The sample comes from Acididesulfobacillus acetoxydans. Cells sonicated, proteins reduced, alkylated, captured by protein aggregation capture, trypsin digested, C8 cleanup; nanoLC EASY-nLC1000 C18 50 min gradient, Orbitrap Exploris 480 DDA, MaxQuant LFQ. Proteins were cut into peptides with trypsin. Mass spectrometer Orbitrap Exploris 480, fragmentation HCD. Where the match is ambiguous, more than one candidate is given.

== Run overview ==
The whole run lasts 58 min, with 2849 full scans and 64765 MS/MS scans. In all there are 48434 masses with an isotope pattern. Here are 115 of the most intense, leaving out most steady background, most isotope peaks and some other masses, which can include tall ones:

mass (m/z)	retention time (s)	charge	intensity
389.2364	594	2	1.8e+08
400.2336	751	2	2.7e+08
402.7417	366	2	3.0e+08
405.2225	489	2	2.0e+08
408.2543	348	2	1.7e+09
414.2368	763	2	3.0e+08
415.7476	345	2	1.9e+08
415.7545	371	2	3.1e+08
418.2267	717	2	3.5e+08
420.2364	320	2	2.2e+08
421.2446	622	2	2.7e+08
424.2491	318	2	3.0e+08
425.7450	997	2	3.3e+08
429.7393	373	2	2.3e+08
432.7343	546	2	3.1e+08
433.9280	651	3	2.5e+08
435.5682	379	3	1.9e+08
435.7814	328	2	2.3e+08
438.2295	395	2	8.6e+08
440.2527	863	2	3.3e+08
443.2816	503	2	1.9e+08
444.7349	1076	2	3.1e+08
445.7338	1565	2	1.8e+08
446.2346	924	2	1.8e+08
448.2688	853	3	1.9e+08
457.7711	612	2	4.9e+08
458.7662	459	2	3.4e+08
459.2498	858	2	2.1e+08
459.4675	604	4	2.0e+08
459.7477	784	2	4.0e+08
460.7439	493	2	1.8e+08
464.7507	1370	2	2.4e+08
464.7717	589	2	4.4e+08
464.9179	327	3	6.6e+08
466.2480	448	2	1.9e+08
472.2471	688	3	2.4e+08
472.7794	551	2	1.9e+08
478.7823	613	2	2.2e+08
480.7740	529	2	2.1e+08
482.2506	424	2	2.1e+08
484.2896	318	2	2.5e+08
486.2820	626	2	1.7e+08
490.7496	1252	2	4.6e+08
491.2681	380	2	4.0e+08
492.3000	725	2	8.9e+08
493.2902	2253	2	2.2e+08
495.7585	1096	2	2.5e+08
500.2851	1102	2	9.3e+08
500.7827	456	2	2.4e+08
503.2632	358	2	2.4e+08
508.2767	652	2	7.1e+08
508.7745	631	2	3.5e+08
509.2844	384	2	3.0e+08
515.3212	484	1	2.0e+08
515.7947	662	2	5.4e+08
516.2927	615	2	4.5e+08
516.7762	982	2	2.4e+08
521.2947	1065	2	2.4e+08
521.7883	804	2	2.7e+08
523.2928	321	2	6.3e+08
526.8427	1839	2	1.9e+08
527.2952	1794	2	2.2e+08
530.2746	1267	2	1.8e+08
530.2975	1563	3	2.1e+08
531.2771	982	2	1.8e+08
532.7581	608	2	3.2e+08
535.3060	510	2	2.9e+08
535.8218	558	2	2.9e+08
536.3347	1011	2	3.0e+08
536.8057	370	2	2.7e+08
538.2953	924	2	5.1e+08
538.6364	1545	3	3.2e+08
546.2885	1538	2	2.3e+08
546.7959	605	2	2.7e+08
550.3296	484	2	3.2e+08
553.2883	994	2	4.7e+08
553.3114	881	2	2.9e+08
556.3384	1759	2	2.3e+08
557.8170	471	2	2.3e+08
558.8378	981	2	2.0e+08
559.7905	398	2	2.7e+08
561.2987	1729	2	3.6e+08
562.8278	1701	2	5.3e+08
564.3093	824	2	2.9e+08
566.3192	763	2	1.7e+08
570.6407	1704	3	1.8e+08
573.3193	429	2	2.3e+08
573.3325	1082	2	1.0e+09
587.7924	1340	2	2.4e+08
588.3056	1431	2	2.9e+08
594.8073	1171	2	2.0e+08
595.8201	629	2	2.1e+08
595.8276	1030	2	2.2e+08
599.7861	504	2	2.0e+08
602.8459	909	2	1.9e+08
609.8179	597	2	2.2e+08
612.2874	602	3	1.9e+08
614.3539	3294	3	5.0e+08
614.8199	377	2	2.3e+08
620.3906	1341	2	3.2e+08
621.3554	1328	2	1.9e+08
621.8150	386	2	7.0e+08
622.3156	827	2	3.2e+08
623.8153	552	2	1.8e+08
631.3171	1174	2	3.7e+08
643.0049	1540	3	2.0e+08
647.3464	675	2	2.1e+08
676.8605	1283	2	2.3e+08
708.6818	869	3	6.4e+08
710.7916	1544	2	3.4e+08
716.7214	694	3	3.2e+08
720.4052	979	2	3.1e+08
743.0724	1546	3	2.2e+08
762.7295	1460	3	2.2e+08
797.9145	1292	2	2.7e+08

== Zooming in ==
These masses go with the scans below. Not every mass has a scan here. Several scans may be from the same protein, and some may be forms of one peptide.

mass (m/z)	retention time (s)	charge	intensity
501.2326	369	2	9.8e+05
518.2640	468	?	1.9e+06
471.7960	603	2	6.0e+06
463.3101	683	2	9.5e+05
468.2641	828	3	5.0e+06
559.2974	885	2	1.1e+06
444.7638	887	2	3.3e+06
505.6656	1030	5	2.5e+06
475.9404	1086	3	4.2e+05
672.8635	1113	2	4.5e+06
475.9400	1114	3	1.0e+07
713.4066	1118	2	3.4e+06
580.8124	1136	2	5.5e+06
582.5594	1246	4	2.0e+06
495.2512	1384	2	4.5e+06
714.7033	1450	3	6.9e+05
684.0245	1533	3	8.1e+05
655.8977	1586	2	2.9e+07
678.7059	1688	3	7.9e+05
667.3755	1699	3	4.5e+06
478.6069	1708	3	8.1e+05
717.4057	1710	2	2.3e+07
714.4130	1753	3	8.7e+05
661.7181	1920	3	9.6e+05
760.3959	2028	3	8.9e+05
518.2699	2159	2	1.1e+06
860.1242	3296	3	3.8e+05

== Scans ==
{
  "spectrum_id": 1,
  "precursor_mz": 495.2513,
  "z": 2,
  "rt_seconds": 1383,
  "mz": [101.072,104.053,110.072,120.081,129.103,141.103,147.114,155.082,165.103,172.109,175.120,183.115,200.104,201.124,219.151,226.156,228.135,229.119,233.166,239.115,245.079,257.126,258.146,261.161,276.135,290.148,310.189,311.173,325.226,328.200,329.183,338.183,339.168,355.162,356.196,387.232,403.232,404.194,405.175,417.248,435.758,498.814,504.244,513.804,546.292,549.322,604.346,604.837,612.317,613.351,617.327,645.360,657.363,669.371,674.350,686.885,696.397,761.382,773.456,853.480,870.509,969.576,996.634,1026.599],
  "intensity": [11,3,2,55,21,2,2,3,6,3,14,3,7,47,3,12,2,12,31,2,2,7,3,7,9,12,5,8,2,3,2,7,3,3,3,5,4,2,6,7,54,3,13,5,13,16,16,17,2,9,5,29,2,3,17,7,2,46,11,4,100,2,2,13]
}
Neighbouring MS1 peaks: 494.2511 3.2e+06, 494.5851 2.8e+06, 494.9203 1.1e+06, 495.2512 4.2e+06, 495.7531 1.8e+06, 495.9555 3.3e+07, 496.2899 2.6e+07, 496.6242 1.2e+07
Annotated peaks: 175.120 y(1), 290.148 y(2), 405.175 y(3), 504.244 y(4), 617.327 y(5), 674.350 y(6), 761.382 y(7), 229.119 b(2), 355.162 b(4)-18, 201.124 a(2), 258.146 internal-LSG
Peptide matches: {"DLSGLVDDR": "confident"}
From: Dinitrogenase iron-molybdenum cofactor (DEACI_1025, A0A8S0WET8)
Probable second peptide in the scan: LFQAGVPKVEIER, 3+, precursor 495.96. Ions: 261.161 b(2), 417.248 y(3), 546.292 y(4), 645.360 y(5), 773.456 y(6), 870.509 y(7), 969.576 y(8), 1026.599 y(9)

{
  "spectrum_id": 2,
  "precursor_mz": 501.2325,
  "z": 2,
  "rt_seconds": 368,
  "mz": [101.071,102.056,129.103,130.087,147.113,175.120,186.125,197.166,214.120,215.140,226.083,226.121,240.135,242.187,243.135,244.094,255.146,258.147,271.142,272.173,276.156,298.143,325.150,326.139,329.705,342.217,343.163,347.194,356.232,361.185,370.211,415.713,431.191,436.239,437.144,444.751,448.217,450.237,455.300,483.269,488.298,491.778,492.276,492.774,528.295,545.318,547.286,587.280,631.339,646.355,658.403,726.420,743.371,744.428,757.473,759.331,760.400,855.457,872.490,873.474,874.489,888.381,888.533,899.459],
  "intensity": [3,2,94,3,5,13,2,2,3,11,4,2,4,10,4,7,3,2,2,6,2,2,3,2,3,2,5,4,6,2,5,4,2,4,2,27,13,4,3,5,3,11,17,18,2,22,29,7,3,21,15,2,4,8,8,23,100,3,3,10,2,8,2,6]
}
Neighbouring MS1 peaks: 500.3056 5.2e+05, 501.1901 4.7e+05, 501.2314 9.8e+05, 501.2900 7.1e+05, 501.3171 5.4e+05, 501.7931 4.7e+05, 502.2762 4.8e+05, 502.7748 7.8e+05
Annotated peaks: 175.120 y(1), 272.173 y(2), 587.280 y(5), 759.331 y(7), 888.381 y(8), 243.135 b(2), 255.146 y(2)-17, 215.140 a(2), 102.056 immonium E
Peptide matches: {"IEGDGEEPR": "fairly confident"}
From: tRNA threonylcarbamoyladenosine biosynthesis protein TsaE (DEACI_0622, A0A8S0Y2E8)
Probable second peptide in the scan: IKNVVSGER, 2+, precursor 501.29. Ions: 242.187 b(2), 356.232 b(3), 361.185 y(3), 448.217 y(4), 455.300 b(4), 547.286 y(5), 646.355 y(6), 760.400 y(7)

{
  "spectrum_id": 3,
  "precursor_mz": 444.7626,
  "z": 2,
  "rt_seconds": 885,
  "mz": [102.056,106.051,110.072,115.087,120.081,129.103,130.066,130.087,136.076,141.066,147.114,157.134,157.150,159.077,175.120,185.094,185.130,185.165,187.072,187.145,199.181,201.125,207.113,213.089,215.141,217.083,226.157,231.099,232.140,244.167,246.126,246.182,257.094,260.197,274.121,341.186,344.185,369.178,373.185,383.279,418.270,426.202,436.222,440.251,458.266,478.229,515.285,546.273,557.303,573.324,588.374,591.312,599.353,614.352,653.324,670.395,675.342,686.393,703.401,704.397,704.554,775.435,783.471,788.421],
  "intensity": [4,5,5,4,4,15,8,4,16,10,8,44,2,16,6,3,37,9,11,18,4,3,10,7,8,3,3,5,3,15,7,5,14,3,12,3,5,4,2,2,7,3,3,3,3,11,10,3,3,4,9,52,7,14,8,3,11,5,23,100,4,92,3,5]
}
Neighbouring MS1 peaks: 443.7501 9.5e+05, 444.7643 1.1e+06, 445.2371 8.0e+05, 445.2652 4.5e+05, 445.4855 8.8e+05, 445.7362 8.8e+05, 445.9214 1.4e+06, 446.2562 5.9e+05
Annotated peaks: 106.051 y(1), 478.229 y(4), 591.312 y(5), 704.397 y(6), 775.435 y(7), 185.130 b(2), 783.471 b(7), 217.083 y(2)-18, 686.393 y(6)-18, 344.185 y(6)-17^2+, 157.134 a(2), 373.185 internal-RSE, 383.279 internal-ILR, 102.056 immonium E
Peptide matches: {"IAILRSES": "confident"}
From: Acetolactate synthase small subunit (DEACI_2332, A0A8S0Y360)

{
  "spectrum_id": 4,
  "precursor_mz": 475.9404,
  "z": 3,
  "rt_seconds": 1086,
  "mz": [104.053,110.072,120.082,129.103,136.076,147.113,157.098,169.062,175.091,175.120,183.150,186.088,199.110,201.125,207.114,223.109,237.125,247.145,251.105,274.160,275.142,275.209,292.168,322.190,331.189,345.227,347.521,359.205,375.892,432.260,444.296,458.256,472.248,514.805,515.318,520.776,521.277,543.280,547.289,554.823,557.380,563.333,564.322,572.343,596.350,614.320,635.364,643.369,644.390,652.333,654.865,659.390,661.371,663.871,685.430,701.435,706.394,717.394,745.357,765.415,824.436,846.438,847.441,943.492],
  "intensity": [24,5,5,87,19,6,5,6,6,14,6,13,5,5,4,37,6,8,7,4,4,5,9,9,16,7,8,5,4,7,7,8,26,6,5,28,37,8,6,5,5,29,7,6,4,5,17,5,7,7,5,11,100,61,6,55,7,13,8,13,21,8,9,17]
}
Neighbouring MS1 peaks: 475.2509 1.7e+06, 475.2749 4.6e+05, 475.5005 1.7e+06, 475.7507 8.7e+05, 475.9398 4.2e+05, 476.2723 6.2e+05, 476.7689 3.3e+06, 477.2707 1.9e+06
Annotated peaks: 175.120 y(1), 345.227 y(3), 596.350 y(6), 458.256 y(8)^2+, 514.805 y(9)^2+, 563.333 y(10)^2+, 635.364 y(12)^2+, 663.871 y(13)^2+, 157.098 b(2), 554.823 y(10)-17^2+, 654.865 y(13)-18^2+, 129.103 a(2), 136.076 immonium Y
Peptide matches: {"VGGSPLYRPPGLGR": "confident"}
From: Threonine synthase (DEACI_0294, A0A8S0WHY0)
Probable second peptide in the scan: MALKDADLPPEGLDKER, 4+, precursor 475.25. Ions: 432.260 y(3), 547.289 y(4), 717.394 y(6), 745.357 b(7), 846.438 y(7), 943.492 y(8)

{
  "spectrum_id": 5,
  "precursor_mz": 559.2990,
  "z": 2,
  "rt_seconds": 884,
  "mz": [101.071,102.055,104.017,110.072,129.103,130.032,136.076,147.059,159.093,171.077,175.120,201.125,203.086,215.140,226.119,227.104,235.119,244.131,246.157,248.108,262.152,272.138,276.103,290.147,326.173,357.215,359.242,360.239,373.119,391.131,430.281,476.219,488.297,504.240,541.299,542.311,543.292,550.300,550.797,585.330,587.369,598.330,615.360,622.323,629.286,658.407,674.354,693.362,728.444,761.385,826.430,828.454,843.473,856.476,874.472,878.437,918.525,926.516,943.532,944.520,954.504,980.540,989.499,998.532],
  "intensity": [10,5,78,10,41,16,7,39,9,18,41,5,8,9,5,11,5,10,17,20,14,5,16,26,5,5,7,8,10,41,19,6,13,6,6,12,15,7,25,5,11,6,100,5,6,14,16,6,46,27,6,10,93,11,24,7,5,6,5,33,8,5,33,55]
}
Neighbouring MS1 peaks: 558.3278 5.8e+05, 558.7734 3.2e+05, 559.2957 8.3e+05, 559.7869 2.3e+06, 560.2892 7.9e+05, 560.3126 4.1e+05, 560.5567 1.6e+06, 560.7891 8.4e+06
Against scan 1, the neutral mass is about 128.10 Da heavier. The peaks in common include scan 1's y(1), y(2), y(4), y(6) and y(7). Shifted by that mass: that scan's b(2) to 357.215 (b(3) here).
Annotated peaks: 175.120 y(1), 290.147 y(2), 504.240 y(4), 674.354 y(6), 761.385 y(7), 874.472 y(8), 989.499 y(9), 244.131 b(2), 357.215 b(3), 828.454 b(8), 272.138 y(2)-18, 226.119 b(2)-18, 227.104 b(2)-17, 550.300 precursor-18^2+
Peptide matches: {"KDLSGLVDDR": "confident"}
From: Dinitrogenase iron-molybdenum cofactor (DEACI_1025, A0A8S0WET8)

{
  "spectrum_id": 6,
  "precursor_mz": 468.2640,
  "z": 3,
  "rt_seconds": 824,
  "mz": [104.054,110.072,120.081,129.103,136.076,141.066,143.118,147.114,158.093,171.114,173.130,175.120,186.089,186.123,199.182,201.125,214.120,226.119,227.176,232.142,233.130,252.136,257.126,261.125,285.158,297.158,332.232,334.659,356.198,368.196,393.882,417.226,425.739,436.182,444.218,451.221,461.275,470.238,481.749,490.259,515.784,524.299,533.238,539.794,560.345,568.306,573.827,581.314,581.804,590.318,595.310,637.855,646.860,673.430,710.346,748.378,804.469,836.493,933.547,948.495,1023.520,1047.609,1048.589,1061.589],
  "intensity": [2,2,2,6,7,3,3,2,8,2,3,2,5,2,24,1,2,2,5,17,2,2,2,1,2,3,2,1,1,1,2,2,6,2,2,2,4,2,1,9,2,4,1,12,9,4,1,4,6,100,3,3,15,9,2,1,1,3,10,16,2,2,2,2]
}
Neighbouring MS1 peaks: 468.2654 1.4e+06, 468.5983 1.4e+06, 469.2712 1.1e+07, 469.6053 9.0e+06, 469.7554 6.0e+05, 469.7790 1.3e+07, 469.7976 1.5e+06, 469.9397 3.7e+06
Annotated peaks: 147.114 y(1), 332.232 y(3), 461.275 y(4), 560.345 y(5), 673.430 y(6), 836.493 y(7), 933.547 y(8), 524.299 y(9)^2+, 186.089 b(2), 257.126 b(3), 356.198 b(4), 470.238 b(5), 129.103 y(1)-18, 515.784 y(9)-17^2+, 158.093 a(2), 136.076 immonium Y
Peptide matches: {"NAAVNPYLVEGKK": "confident"}
From: Threonine synthase (DEACI_0294, A0A8S0WHY0)

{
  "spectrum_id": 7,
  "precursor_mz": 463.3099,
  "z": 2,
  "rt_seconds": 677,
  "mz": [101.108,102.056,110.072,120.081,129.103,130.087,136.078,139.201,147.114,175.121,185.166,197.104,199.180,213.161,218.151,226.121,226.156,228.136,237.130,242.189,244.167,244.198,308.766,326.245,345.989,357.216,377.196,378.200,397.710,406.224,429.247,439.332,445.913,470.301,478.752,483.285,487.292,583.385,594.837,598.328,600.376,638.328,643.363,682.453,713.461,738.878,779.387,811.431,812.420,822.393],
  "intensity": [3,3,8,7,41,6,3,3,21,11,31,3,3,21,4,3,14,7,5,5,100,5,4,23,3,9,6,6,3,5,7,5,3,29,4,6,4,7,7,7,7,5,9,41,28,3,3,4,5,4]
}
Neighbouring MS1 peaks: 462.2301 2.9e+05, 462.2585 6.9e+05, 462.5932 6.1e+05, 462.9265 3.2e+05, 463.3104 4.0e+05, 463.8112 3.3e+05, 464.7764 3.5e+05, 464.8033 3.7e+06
Annotated peaks: 147.114 y(1), 244.167 y(2), 487.292 y(4), 600.376 y(5), 713.461 y(6), 213.161 b(2), 326.245 b(3), 439.332 b(4), 682.453 b(6), 129.103 y(1)-18, 130.087 y(1)-17, 226.156 y(2)-18, 185.166 a(2), 242.189 internal-IK, 357.216 internal-IKD, 470.301 internal-LIKD, 101.108 immonium K
Peptide matches: {"VILIKDPK": "confident"}
From: a variant or close relative of Exopolysaccharide biosynthesis protein (DEACI_2536, A0A8S0XC12)

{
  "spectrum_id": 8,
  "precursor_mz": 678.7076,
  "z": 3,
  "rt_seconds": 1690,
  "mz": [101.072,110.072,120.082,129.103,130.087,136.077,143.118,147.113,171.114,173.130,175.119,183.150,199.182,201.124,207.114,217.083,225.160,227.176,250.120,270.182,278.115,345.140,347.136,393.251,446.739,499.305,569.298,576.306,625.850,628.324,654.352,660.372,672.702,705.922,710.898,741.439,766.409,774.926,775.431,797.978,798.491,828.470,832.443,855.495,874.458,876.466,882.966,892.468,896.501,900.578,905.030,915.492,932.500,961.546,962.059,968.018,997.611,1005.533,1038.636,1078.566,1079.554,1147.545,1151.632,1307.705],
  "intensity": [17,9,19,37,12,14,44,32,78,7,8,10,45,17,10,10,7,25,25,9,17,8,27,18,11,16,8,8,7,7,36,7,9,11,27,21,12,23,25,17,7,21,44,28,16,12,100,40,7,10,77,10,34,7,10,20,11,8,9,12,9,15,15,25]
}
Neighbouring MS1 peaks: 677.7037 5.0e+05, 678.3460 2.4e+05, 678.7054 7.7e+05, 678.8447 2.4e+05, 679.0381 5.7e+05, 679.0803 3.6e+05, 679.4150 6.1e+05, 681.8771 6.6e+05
Annotated peaks: 147.113 y(1), 393.251 y(3), 576.306 y(10)^2+, 625.850 y(11)^2+, 1307.705 y(12), 654.352 y(12)^2+, 710.898 y(13)^2+, 774.926 y(14)^2+, 832.443 y(15)^2+, 882.966 y(16)^2+, 932.500 y(17)^2+, 968.018 y(18)^2+, 171.114 b(2), 270.182 b(3), 129.103 y(1)-18, 130.087 y(1)-17, 874.458 y(16)-17^2+, 766.409 b(8)-18, 143.118 a(2), 672.702 precursor-18^3+, 173.130 internal-VT-28, 201.124 internal-VT, 217.083 internal-TD, 345.140 internal-TDQ, 101.072 immonium Q, 120.082 immonium F, 775.431 y(14)^2+ iso1
Peptide matches: {"VAVTDQLGVTGERVTDFVK": "confident"}
From: Exopolysaccharide biosynthesis protein (DEACI_2536, A0A8S0XC12)

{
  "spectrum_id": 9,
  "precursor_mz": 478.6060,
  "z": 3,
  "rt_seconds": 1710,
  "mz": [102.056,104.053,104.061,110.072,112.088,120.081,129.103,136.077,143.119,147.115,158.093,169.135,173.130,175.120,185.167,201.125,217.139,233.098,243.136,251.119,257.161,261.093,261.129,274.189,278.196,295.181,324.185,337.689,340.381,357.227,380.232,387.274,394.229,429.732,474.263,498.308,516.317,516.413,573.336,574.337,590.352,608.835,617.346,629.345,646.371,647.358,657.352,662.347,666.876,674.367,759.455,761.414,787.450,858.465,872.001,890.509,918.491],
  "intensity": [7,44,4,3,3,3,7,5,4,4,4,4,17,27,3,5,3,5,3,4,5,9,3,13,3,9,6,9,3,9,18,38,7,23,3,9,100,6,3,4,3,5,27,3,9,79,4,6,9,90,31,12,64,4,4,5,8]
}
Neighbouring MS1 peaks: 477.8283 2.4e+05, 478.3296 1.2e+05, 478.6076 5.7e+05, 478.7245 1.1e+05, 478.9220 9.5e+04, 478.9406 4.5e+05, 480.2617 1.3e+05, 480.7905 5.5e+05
Annotated peaks: 175.120 y(1), 274.189 y(2), 387.274 y(3), 516.317 y(4), 647.358 y(5), 324.185 y(5)^2+, 666.876 y(11)^2+, 201.125 b(2), 357.227 b(3), 617.346 b(5), 674.367 b(6), 337.689 b(6)^2+, 787.450 b(7), 394.229 b(7)^2+, 918.491 b(8), 158.093 y(1)-17, 257.161 y(2)-17, 498.308 y(4)-18, 629.345 y(5)-18, 608.835 y(10)-17^2+, 173.130 a(2), 646.371 a(6), 759.455 a(7), 233.098 internal-ME-28, 243.136 internal-EL, 261.093 internal-ME, 102.056 immonium E, 104.053 immonium M, 112.088 immonium R-17, 136.077 immonium Y
Peptide matches: {"TVRPYGLMELVR": "confident"}
From: Acetolactate synthase small subunit (DEACI_2332, A0A8S0Y360)

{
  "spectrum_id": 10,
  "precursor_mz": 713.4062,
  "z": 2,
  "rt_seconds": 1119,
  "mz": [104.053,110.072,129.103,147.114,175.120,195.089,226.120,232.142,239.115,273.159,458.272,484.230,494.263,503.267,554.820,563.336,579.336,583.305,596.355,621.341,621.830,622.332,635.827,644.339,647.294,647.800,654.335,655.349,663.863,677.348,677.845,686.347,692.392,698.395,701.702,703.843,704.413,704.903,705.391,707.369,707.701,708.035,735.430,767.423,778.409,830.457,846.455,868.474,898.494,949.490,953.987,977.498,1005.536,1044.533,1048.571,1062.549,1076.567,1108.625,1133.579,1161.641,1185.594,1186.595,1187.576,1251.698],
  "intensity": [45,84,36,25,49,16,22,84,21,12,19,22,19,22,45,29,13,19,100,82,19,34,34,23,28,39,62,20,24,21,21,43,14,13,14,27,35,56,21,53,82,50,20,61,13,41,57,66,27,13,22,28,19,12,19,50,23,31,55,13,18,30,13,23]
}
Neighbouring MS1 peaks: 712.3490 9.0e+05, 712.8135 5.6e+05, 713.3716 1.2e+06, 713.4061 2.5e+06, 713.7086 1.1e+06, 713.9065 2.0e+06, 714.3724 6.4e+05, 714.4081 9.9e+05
Same neutral mass as scan 4, at another charge. Shared peaks include scan 4's y(1), y(6), y(10)^2+ and y(13)^2+.
Annotated peaks: 175.120 y(1), 232.142 y(2), 596.355 y(6), 563.336 y(10)^2+, 663.863 y(13)^2+, 830.457 b(8), 1251.698 b(13), 579.336 y(6)-17, 735.430 y(7)-17, 898.494 y(8)-17, 1108.625 y(10)-17, 554.820 y(10)-17^2+, 655.349 y(13)-17^2+, 129.103 a(2)
Peptide matches: {"VGGSPLYRPPGLGR": "fairly confident"}
From: Threonine synthase (DEACI_0294, A0A8S0WHY0)
Probable second peptide in the scan: RSTIYPQMVGHTIAVHDGR, 3+, precursor 713.37. Ions: 458.272 b(4), 484.230 y(4), 621.341 b(5), 654.335 y(6), 767.423 y(7), 846.455 b(7), 868.474 y(8), 977.498 b(8), 1062.549 y(10), 1076.567 b(9), 1133.579 b(10)

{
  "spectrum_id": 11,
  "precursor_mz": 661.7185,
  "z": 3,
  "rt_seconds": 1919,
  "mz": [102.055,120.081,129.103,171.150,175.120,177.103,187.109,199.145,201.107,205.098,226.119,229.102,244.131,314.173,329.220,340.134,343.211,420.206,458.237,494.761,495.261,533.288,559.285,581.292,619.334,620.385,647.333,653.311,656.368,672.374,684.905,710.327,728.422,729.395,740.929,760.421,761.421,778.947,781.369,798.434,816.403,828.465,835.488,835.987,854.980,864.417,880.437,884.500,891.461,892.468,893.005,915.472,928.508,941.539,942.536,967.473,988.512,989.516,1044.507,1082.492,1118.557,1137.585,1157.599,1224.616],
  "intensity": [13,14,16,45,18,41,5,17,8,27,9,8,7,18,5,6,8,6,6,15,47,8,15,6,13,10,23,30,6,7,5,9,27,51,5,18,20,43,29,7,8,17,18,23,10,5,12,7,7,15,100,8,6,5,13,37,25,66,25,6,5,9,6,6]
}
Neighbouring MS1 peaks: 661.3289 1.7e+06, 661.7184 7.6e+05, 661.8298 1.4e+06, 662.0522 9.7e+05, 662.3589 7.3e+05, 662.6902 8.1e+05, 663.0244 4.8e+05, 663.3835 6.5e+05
Annotated peaks: 175.120 y(1), 620.385 y(11)^2+, 684.905 y(12)^2+, 728.422 y(13)^2+, 778.947 y(14)^2+, 835.488 y(15)^2+, 893.005 y(16)^2+, 942.536 y(17)^2+, 199.145 b(2), 314.173 b(3), 171.150 a(2), 102.055 immonium E, 835.987 y(15)^2+ iso1
Peptide matches: {"VVDLTSEAVVNRELALVR": "fairly confident"}
From: Acetolactate synthase small subunit (DEACI_2332, A0A8S0Y360)

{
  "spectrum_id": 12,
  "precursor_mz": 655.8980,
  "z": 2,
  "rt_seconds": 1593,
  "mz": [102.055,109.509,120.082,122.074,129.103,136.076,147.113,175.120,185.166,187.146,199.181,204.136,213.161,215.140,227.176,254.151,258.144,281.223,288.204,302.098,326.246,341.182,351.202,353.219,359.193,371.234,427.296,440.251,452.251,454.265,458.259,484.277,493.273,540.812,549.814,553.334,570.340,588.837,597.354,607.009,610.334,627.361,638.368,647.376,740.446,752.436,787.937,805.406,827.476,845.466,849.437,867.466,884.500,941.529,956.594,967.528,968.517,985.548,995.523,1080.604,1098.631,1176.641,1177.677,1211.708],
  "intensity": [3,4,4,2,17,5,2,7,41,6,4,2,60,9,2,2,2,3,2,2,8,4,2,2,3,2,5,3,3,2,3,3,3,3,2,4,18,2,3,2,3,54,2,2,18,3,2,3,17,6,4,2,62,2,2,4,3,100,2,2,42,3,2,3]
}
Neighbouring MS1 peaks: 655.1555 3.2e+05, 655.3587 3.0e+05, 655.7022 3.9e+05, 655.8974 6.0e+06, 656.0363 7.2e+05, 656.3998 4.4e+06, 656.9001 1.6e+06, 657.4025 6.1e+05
Annotated peaks: 175.120 y(1), 288.204 y(2), 570.340 y(5), 627.361 y(6), 740.446 y(7), 827.476 y(8), 884.500 y(9), 985.548 y(10), 493.273 y(10)^2+, 1098.631 y(11), 549.814 y(11)^2+, 1211.708 y(12), 213.161 b(2), 326.246 b(3), 427.296 b(4), 610.334 y(6)-17, 867.466 y(9)-17, 967.528 y(10)-18, 968.517 y(10)-17, 484.277 y(10)-18^2+, 540.812 y(11)-18^2+, 597.354 y(12)-18^2+, 553.334 b(6)-18, 185.166 a(2), 187.146 internal-IT-28, 199.181 internal-LI-28, 215.140 internal-IT, 227.176 internal-LI, 258.144 internal-GSL, 359.193 internal-ITGS
Peptide matches: {"VLITGSLGPNALR": "confident"}
From: Dinitrogenase iron-molybdenum cofactor (DEACI_1025, A0A8S0WET8)

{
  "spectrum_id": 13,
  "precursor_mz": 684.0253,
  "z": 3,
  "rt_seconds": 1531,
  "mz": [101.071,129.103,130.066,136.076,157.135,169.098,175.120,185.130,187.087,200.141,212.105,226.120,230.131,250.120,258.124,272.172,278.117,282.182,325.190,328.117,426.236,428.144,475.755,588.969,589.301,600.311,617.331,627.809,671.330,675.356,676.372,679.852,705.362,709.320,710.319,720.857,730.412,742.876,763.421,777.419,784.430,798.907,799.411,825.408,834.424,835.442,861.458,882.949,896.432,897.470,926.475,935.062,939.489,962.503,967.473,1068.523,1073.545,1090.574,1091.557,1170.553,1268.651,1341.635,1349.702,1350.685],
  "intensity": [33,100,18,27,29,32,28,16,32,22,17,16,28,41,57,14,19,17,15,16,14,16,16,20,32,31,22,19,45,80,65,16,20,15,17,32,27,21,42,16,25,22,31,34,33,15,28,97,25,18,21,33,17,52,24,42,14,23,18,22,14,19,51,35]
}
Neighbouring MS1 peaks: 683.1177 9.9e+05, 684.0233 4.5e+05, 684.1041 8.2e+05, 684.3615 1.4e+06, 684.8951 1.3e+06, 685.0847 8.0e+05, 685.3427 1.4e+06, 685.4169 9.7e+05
Annotated peaks: 175.120 y(1), 825.408 y(8), 896.432 y(9), 967.473 y(10), 1068.523 y(11), 1349.702 y(14), 675.356 y(14)^2+, 861.458 y(18)^2+, 258.124 b(2), 230.131 a(2), 282.182 internal-LPA, 101.071 immonium Q
Peptide matches: {"AWATGTLPAITAAGQAHAGER": "fairly confident"}
From: Dinitrogenase iron-molybdenum cofactor (DEACI_1025, A0A8S0WET8)

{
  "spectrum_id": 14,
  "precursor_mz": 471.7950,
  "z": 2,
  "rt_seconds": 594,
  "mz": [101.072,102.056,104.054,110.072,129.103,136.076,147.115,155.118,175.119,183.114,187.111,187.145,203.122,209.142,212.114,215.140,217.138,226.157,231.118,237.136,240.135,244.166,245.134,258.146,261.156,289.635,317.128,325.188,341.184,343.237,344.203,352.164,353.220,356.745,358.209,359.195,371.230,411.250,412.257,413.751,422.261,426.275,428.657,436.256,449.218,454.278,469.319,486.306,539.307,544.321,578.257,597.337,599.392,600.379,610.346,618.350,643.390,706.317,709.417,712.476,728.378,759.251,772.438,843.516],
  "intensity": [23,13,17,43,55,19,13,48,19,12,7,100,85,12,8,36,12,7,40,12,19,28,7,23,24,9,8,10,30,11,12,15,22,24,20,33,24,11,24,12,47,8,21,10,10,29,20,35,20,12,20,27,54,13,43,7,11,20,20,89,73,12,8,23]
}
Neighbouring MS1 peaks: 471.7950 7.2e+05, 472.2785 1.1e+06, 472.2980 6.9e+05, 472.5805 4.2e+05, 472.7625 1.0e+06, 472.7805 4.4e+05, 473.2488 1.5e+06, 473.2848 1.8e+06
Annotated peaks: 147.115 y(1), 244.166 y(2), 358.209 y(3), 486.306 y(4), 599.392 y(5), 712.476 y(6), 356.745 y(6)^2+, 843.516 y(7), 422.261 y(7)^2+, 231.118 b(2), 344.203 b(3), 129.103 y(1)-18, 226.157 y(2)-18, 341.184 y(3)-17, 413.751 y(7)-17^2+, 203.122 a(2), 469.319 internal-LIKN, 104.054 immonium M
Peptide matches: {"VMLIKNPK": "confident"}
From: Exopolysaccharide biosynthesis protein (DEACI_2536, A0A8S0XC12)

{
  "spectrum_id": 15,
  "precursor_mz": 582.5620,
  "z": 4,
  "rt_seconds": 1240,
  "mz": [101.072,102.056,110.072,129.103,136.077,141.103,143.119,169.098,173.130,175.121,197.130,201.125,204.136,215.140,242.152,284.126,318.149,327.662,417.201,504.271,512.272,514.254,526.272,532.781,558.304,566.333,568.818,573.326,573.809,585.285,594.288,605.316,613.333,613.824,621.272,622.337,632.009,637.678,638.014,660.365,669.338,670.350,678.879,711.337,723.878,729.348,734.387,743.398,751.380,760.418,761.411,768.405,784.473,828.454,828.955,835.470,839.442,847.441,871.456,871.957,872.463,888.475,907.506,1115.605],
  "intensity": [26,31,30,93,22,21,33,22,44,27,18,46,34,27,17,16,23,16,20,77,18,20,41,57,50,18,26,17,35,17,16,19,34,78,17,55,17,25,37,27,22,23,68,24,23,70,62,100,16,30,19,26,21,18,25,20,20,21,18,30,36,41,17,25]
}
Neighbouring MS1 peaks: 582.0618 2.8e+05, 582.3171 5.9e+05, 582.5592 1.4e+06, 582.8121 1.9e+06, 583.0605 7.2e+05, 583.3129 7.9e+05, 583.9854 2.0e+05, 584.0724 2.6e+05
Annotated peaks: 204.136 y(2), 566.333 y(5), 760.418 y(7), 888.475 y(8), 1115.605 y(10), 558.304 y(10)^2+, 622.337 y(11)^2+, 678.879 y(12)^2+, 743.398 y(13)^2+, 828.454 y(15)^2+, 637.678 y(18)^3+, 201.125 b(2), 417.201 b(4), 514.254 b(5), 729.348 b(8), 129.103 y(1)-18, 871.456 y(8)-17, 613.333 y(11)-18^2+, 613.824 y(11)-17^2+, 734.387 y(13)-18^2+, 711.337 b(8)-18, 173.130 a(2), 141.103 internal-PA-28, 169.098 internal-PA, 242.152 internal-IQ, 284.126 internal-DPA, 101.072 immonium Q, 102.056 immonium E, 110.072 immonium H, 638.014 y(18)^3+ iso1, 828.955 y(15)^2+ iso1
Peptide matches: {"VTTDPASGIEIQNIQGHSFKGK": "confident"}
From: Exopolysaccharide biosynthesis protein (DEACI_2536, A0A8S0XC12)

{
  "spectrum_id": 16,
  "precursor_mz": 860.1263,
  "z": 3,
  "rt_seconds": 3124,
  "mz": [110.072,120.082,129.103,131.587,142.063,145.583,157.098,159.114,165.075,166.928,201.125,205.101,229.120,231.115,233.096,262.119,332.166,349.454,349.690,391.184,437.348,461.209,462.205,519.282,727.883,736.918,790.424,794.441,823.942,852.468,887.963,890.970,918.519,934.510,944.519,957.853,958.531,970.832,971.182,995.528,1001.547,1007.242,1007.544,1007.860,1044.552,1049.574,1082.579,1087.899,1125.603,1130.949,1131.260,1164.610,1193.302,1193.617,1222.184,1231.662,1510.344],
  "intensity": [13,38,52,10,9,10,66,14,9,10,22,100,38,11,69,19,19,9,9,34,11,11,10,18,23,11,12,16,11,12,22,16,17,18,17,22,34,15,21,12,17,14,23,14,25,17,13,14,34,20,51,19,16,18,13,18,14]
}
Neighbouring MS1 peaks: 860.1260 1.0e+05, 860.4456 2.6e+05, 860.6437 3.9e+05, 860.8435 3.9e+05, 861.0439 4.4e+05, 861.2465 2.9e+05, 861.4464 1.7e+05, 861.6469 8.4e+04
Annotated peaks: -
Peptide matches: unidentified

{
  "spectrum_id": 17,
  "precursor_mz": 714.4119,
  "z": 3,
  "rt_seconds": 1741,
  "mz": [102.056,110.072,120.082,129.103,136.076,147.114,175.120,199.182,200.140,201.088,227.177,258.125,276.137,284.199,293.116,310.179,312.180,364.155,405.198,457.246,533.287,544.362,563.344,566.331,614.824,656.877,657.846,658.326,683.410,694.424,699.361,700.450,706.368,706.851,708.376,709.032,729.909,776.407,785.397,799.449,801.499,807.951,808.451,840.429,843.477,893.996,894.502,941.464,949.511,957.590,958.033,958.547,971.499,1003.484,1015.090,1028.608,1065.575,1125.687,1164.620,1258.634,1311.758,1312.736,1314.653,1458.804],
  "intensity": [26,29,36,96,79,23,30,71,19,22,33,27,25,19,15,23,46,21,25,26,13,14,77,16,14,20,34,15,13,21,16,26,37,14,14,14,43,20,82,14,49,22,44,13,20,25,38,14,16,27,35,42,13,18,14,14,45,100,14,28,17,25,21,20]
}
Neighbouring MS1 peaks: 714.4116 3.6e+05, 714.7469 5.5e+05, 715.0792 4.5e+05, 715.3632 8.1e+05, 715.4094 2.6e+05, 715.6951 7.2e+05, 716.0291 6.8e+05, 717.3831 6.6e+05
Annotated peaks: 175.120 y(1), 544.362 y(5), 700.450 y(7), 801.499 y(8), 957.590 y(10), 1028.608 y(11), 1125.687 y(12), 563.344 y(12)^2+, 1311.758 y(14), 1458.804 y(15), 729.909 y(15)^2+, 807.951 y(17)^2+, 843.477 y(18)^2+, 893.996 y(19)^2+, 958.033 y(21)^2+, 227.177 b(2), 284.199 b(3), 683.410 b(8), 200.140 y(3)-17^2+, 799.449 y(17)-17^2+, 949.511 y(21)-17^2+, 566.331 b(7)-18, 199.182 a(2), 102.056 immonium E, 120.082 immonium F, 894.502 y(19)^2+ iso1
Peptide matches: {"LLGATAGVFGEPAGVTGVAGLKR": "confident"}
From: Threonine synthase (DEACI_0294, A0A8S0WHY0)

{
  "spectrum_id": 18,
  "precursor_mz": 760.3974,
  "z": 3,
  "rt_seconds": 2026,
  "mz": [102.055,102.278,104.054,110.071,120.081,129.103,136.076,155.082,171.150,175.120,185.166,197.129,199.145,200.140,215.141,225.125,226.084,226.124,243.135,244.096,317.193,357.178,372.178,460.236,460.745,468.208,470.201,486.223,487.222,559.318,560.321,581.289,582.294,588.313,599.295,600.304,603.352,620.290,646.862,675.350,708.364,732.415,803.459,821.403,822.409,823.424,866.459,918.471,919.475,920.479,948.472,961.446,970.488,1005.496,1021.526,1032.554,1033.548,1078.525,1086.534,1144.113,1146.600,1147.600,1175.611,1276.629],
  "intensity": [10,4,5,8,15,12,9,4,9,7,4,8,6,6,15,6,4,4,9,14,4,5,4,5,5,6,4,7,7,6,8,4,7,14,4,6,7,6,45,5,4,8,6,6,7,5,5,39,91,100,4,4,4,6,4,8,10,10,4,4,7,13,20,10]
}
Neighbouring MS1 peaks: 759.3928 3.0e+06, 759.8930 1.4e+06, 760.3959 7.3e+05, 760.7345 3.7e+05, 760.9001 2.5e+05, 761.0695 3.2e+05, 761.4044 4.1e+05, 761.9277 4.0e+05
Annotated peaks: 175.120 y(1), 603.352 y(5), 803.459 y(7), 1021.526 y(9), 1175.611 y(11), 588.313 y(11)^2+, 199.145 b(2), 1033.548 b(11), 171.150 a(2), 102.055 immonium E, 104.054 immonium M, 120.081 immonium F
Peptide matches: {"VVQASGVSAFSAPGSMTVLESVR": "fairly confident"}
From: Dinitrogenase iron-molybdenum cofactor (DEACI_1025, A0A8S0WET8)
Probable second peptide in the scan: ELENLPFDLEAAR, 2+, precursor 758.89. Ions: 243.135 b(2), 317.193 y(3), 372.178 b(3), 486.223 b(4), 559.318 y(5), 918.471 y(8)

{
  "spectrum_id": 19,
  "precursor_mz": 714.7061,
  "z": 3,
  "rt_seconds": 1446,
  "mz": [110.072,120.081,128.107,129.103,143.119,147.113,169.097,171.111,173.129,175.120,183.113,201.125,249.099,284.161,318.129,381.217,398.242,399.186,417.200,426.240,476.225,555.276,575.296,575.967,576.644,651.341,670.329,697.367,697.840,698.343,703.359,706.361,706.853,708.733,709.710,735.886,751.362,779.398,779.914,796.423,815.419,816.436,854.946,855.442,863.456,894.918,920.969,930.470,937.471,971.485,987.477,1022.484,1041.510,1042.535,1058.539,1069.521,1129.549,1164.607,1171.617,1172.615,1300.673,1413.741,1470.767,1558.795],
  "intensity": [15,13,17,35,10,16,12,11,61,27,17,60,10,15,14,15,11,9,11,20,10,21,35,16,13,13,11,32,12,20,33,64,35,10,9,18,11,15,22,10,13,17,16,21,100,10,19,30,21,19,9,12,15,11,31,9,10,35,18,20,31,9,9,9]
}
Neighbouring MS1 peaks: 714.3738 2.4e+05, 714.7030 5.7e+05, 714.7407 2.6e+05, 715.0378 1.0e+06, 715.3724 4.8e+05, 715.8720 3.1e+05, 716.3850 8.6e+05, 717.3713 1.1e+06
Compared with scan 15, the neutral mass is about 185.12 Da lighter. Recurring here: that scan's b(2) and b(4). Moved by the same mass, divided by the ion's charge: that scan's y(5) to 381.217 (y(3) here), y(7) to 575.296 (y(5) here), y(8) to 703.359 (y(6) here), y(10) to 930.470 (y(8) here), y(15)^2+ to 735.886 (y(13)^2+ here).
Annotated peaks: 147.113 y(1), 381.217 y(3), 575.296 y(5), 703.359 y(6), 816.436 y(7), 930.470 y(8), 1058.539 y(9), 1171.617 y(10), 1300.673 y(11), 1413.741 y(12), 1470.767 y(13), 735.886 y(13)^2+, 779.398 y(14)^2+, 863.456 y(16)^2+, 920.969 y(17)^2+, 201.125 b(2), 417.200 b(4), 971.485 b(10), 129.103 y(1)-18, 1041.510 y(9)-17, 854.946 y(16)-17^2+, 183.113 b(2)-18, 284.161 b(3)-18, 399.186 b(4)-18, 173.129 a(2), 169.097 internal-PA, 318.129 internal-TTD, 555.276 internal-PASGIE, 110.072 immonium H, 120.081 immonium F, 855.442 y(16)-17^2+ iso1, 1172.615 y(10) iso1
Peptide matches: {"VTTDPASGIEIQNIQGHSFK": "confident"}
From: Exopolysaccharide biosynthesis protein (DEACI_2536, A0A8S0XC12)

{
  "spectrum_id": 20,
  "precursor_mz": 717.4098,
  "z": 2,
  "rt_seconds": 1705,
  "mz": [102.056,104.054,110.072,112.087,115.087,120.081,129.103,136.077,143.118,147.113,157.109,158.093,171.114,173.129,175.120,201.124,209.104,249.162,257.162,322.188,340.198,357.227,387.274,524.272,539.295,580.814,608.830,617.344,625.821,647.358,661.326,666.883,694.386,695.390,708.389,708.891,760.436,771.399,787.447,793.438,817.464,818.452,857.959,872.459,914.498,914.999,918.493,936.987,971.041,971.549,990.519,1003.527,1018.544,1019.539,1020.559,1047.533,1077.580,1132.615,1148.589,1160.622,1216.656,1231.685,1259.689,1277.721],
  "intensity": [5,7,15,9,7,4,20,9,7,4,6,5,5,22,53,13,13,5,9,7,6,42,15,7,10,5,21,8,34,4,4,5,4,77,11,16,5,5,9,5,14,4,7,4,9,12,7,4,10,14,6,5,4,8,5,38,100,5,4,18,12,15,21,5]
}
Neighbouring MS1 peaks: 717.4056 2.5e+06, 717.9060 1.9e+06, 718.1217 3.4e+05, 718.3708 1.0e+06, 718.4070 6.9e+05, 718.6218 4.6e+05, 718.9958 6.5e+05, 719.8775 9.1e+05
The same neutral mass as scan 9, in a different charge state and at about the same time. The peaks in common include that scan's b(3), b(5), b(7), b(8), y(1), y(3), y(5) and y(11)^2+.
Annotated peaks: 175.120 y(1), 387.274 y(3), 647.358 y(5), 760.436 y(6), 817.464 y(7), 1077.580 y(9), 539.295 y(9)^2+, 666.883 y(11)^2+, 201.124 b(2), 357.227 b(3), 617.344 b(5), 787.447 b(7), 918.493 b(8), 1047.533 b(9), 524.272 b(9)^2+, 1160.622 b(10), 580.814 b(10)^2+, 1259.689 b(11), 157.109 y(1)-18, 158.093 y(1)-17, 257.162 y(2)-17, 1216.656 y(10)-17, 608.830 y(10)-17^2+, 340.198 b(3)-17, 173.129 a(2), 1019.539 a(9), 708.891 precursor-17^2+, 143.118 internal-GL-28, 171.114 internal-GL, 102.056 immonium E, 104.054 immonium M, 112.087 immonium R-17, 136.077 immonium Y
Peptide matches: {"TVRPYGLMELVR": "confident"}
From: Acetolactate synthase small subunit (DEACI_2332, A0A8S0Y360)

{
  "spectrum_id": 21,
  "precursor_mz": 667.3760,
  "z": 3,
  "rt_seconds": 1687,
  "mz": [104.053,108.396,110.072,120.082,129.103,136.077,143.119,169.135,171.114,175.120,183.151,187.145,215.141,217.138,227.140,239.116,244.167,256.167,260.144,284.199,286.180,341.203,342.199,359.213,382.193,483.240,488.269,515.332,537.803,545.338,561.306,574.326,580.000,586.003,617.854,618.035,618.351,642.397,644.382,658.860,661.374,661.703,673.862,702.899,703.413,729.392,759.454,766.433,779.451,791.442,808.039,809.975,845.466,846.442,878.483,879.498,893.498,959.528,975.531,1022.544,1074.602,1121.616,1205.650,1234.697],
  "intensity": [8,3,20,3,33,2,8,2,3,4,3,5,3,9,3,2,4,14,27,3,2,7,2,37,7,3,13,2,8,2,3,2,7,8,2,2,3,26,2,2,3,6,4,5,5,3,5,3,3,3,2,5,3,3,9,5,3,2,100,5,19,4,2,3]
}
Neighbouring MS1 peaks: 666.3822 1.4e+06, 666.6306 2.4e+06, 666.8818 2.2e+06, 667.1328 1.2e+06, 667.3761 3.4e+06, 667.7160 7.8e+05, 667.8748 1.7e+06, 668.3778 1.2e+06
Annotated peaks: 175.120 y(1), 545.338 y(5), 642.397 y(6), 779.451 y(7), 893.498 y(8), 1022.544 y(9), 1121.616 y(10), 561.306 y(10)^2+, 1234.697 y(11), 617.854 y(11)^2+, 702.899 y(13)^2+, 759.454 y(14)^2+, 809.975 y(15)^2+, 878.483 y(16)^2+, 586.003 y(16)^3+, 382.193 b(3), 483.240 b(4), 766.433 b(7), 879.498 b(8), 658.860 y(12)-17^2+, 217.138 a(2), 661.374 precursor-18^3+, 661.703 precursor-17^3+, 284.199 internal-LAV, 286.180 internal-TLA, 104.053 immonium M, 110.072 immonium H, 618.351 y(11)^2+ iso1
Peptide matches: {"MLHTLAVLVENHPGVLTR": "confident"}
From: Acetolactate synthase small subunit (DEACI_2332, A0A8S0Y360)
Probable second peptide in the scan: MKVPSFELQVR, 2+, precursor 667.37. Ions: 260.144 b(2), 359.213 b(3), 515.332 y(4), 791.442 y(6), 975.531 y(8), 1074.602 y(9)

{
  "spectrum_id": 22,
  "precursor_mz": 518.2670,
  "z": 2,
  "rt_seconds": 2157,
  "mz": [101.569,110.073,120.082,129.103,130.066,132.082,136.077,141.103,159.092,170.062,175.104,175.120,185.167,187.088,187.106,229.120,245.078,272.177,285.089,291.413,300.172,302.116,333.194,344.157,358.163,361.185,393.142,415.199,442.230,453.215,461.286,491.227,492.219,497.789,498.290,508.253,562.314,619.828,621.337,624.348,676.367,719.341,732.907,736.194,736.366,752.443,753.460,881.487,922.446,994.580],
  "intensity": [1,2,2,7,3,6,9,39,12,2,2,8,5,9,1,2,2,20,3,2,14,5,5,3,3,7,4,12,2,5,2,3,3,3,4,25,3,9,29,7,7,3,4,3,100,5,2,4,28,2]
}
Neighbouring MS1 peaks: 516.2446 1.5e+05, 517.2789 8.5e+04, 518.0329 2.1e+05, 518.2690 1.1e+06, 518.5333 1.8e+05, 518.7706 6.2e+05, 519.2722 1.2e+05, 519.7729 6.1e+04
Annotated peaks: 175.120 y(1), 361.185 y(3), 508.253 y(4), 621.337 y(5), 736.366 y(6), 922.446 y(7), 300.172 b(2), 415.199 b(3), 344.157 y(3)-17, 491.227 y(4)-17, 719.341 y(6)-17, 453.215 y(7)-17^2+, 272.177 a(2), 229.120 internal-DI, 302.116 internal-WD, 120.082 immonium F, 159.092 immonium W
Peptide matches: {"LWDIFGER": "confident"}
From: Exopolysaccharide biosynthesis protein (DEACI_2536, A0A8S0XC12)
Probable second peptide in the scan: VLNDYLLDELEKYTKRG, 4+, precursor 518.03. Ions: 442.230 b(4), 461.286 y(4), 624.348 y(5), 752.443 y(6), 881.487 y(7)

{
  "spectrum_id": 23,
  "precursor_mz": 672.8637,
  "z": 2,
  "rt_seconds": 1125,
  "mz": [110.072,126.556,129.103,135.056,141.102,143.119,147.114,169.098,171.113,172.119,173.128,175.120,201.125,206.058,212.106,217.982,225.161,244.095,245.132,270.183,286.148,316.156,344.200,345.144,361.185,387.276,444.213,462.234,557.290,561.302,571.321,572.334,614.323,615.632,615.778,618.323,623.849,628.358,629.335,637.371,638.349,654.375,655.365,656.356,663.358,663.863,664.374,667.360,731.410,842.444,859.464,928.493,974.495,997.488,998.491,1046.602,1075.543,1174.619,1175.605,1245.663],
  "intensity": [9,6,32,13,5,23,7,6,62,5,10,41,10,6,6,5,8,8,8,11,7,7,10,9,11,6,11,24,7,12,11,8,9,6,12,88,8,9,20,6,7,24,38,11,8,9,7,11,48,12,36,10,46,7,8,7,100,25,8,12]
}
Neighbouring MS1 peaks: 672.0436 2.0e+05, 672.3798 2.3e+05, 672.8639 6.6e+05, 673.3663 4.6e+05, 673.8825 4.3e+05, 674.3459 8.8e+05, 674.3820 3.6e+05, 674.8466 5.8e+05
Against scan 8, this peptide measures about 689.39 Da lighter. Recurring here: that scan's b(2) and b(3). Shifted by that mass: scan 8's y(12) to 618.323 (y(6) here).
Annotated peaks: 175.120 y(1), 361.185 y(3), 462.234 y(4), 561.302 y(5), 618.323 y(6), 731.410 y(7), 859.464 y(8), 974.495 y(9), 1075.543 y(10), 1174.619 y(11), 1245.663 y(12), 171.113 b(2), 270.183 b(3), 614.323 b(6), 842.444 y(8)-17, 143.119 a(2), 663.863 precursor-18^2+, 173.128 internal-VT-28, 201.125 internal-VT, 244.095 internal-DQ, 345.144 internal-TDQ, 444.213 internal-VTDQ
Peptide matches: {"VAVTDQLGVTGER": "confident"}
From: Exopolysaccharide biosynthesis protein (DEACI_2536, A0A8S0XC12)

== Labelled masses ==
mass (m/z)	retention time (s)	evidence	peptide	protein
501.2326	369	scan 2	IEGDGEEPR	tRNA threonylcarbamoyladenosine biosynthesis protein TsaE (A0A8S0Y2E8)
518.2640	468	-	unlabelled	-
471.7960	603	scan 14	VMLIKNPK	Exopolysaccharide biosynthesis protein (A0A8S0XC12)
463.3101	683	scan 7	VILIKDPK	a variant or close relative of Exopolysaccharide biosynthesis protein (A0A8S0XC12)
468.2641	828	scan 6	NAAVNPYLVEGKK	Threonine synthase (A0A8S0WHY0)
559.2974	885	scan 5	KDLSGLVDDR	Dinitrogenase iron-molybdenum cofactor (A0A8S0WET8)
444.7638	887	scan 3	IAILRSES	Acetolactate synthase small subunit (A0A8S0Y360)
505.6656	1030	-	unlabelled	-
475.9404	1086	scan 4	VGGSPLYRPPGLGR	Threonine synthase (A0A8S0WHY0)
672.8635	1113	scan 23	VAVTDQLGVTGER	Exopolysaccharide biosynthesis protein (A0A8S0XC12)
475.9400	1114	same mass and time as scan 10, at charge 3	VGGSPLYRPPGLGR	Threonine synthase (A0A8S0WHY0)
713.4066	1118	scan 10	VGGSPLYRPPGLGR	Threonine synthase (A0A8S0WHY0)
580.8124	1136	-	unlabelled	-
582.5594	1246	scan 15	VTTDPASGIEIQNIQGHSFKGK	Exopolysaccharide biosynthesis protein (A0A8S0XC12)
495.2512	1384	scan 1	DLSGLVDDR	Dinitrogenase iron-molybdenum cofactor (A0A8S0WET8)
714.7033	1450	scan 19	VTTDPASGIEIQNIQGHSFK	Exopolysaccharide biosynthesis protein (A0A8S0XC12)
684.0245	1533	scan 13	AWATGTLPAITAAGQAHAGER	Dinitrogenase iron-molybdenum cofactor (A0A8S0WET8)
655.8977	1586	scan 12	VLITGSLGPNALR	Dinitrogenase iron-molybdenum cofactor (A0A8S0WET8)
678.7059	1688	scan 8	VAVTDQLGVTGERVTDFVK	Exopolysaccharide biosynthesis protein (A0A8S0XC12)
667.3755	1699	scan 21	MLHTLAVLVENHPGVLTR	Acetolactate synthase small subunit (A0A8S0Y360)
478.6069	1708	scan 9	TVRPYGLMELVR	Acetolactate synthase small subunit (A0A8S0Y360)
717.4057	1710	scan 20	TVRPYGLMELVR	Acetolactate synthase small subunit (A0A8S0Y360)
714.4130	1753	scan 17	LLGATAGVFGEPAGVTGVAGLKR	Threonine synthase (A0A8S0WHY0)
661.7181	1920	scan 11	VVDLTSEAVVNRELALVR	Acetolactate synthase small subunit (A0A8S0Y360)
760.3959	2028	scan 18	VVQASGVSAFSAPGSMTVLESVR	Dinitrogenase iron-molybdenum cofactor (A0A8S0WET8)
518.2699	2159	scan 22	LWDIFGER	Exopolysaccharide biosynthesis protein (A0A8S0XC12)
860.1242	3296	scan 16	unlabelled	-

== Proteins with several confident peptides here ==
- Scans 1, 5, 12, 13 and 18: 5 peptides of Dinitrogenase iron-molybdenum cofactor (DEACI_1025, A0A8S0WET8). These scans cover residues 8-17 and 65-121 of its 121 residues.
- Scans 3, 9, 11, 20 and 21: 4 peptides of Acetolactate synthase small subunit (DEACI_2332, A0A8S0Y360). These scans cover residues 1-18, 73-90, 137-148 and 152-159 of its 159 residues.
- Scans 4, 6, 10 and 17: 3 peptides of Threonine synthase (DEACI_0294, A0A8S0WHY0). These scans cover residues 81-94, 207-219 and 338-360 of its 415 residues.
- Scans 7, 8, 14, 15, 19, 22 and 23: 7 peptides of Exopolysaccharide biosynthesis protein (DEACI_2536, A0A8S0XC12) or of its close relatives.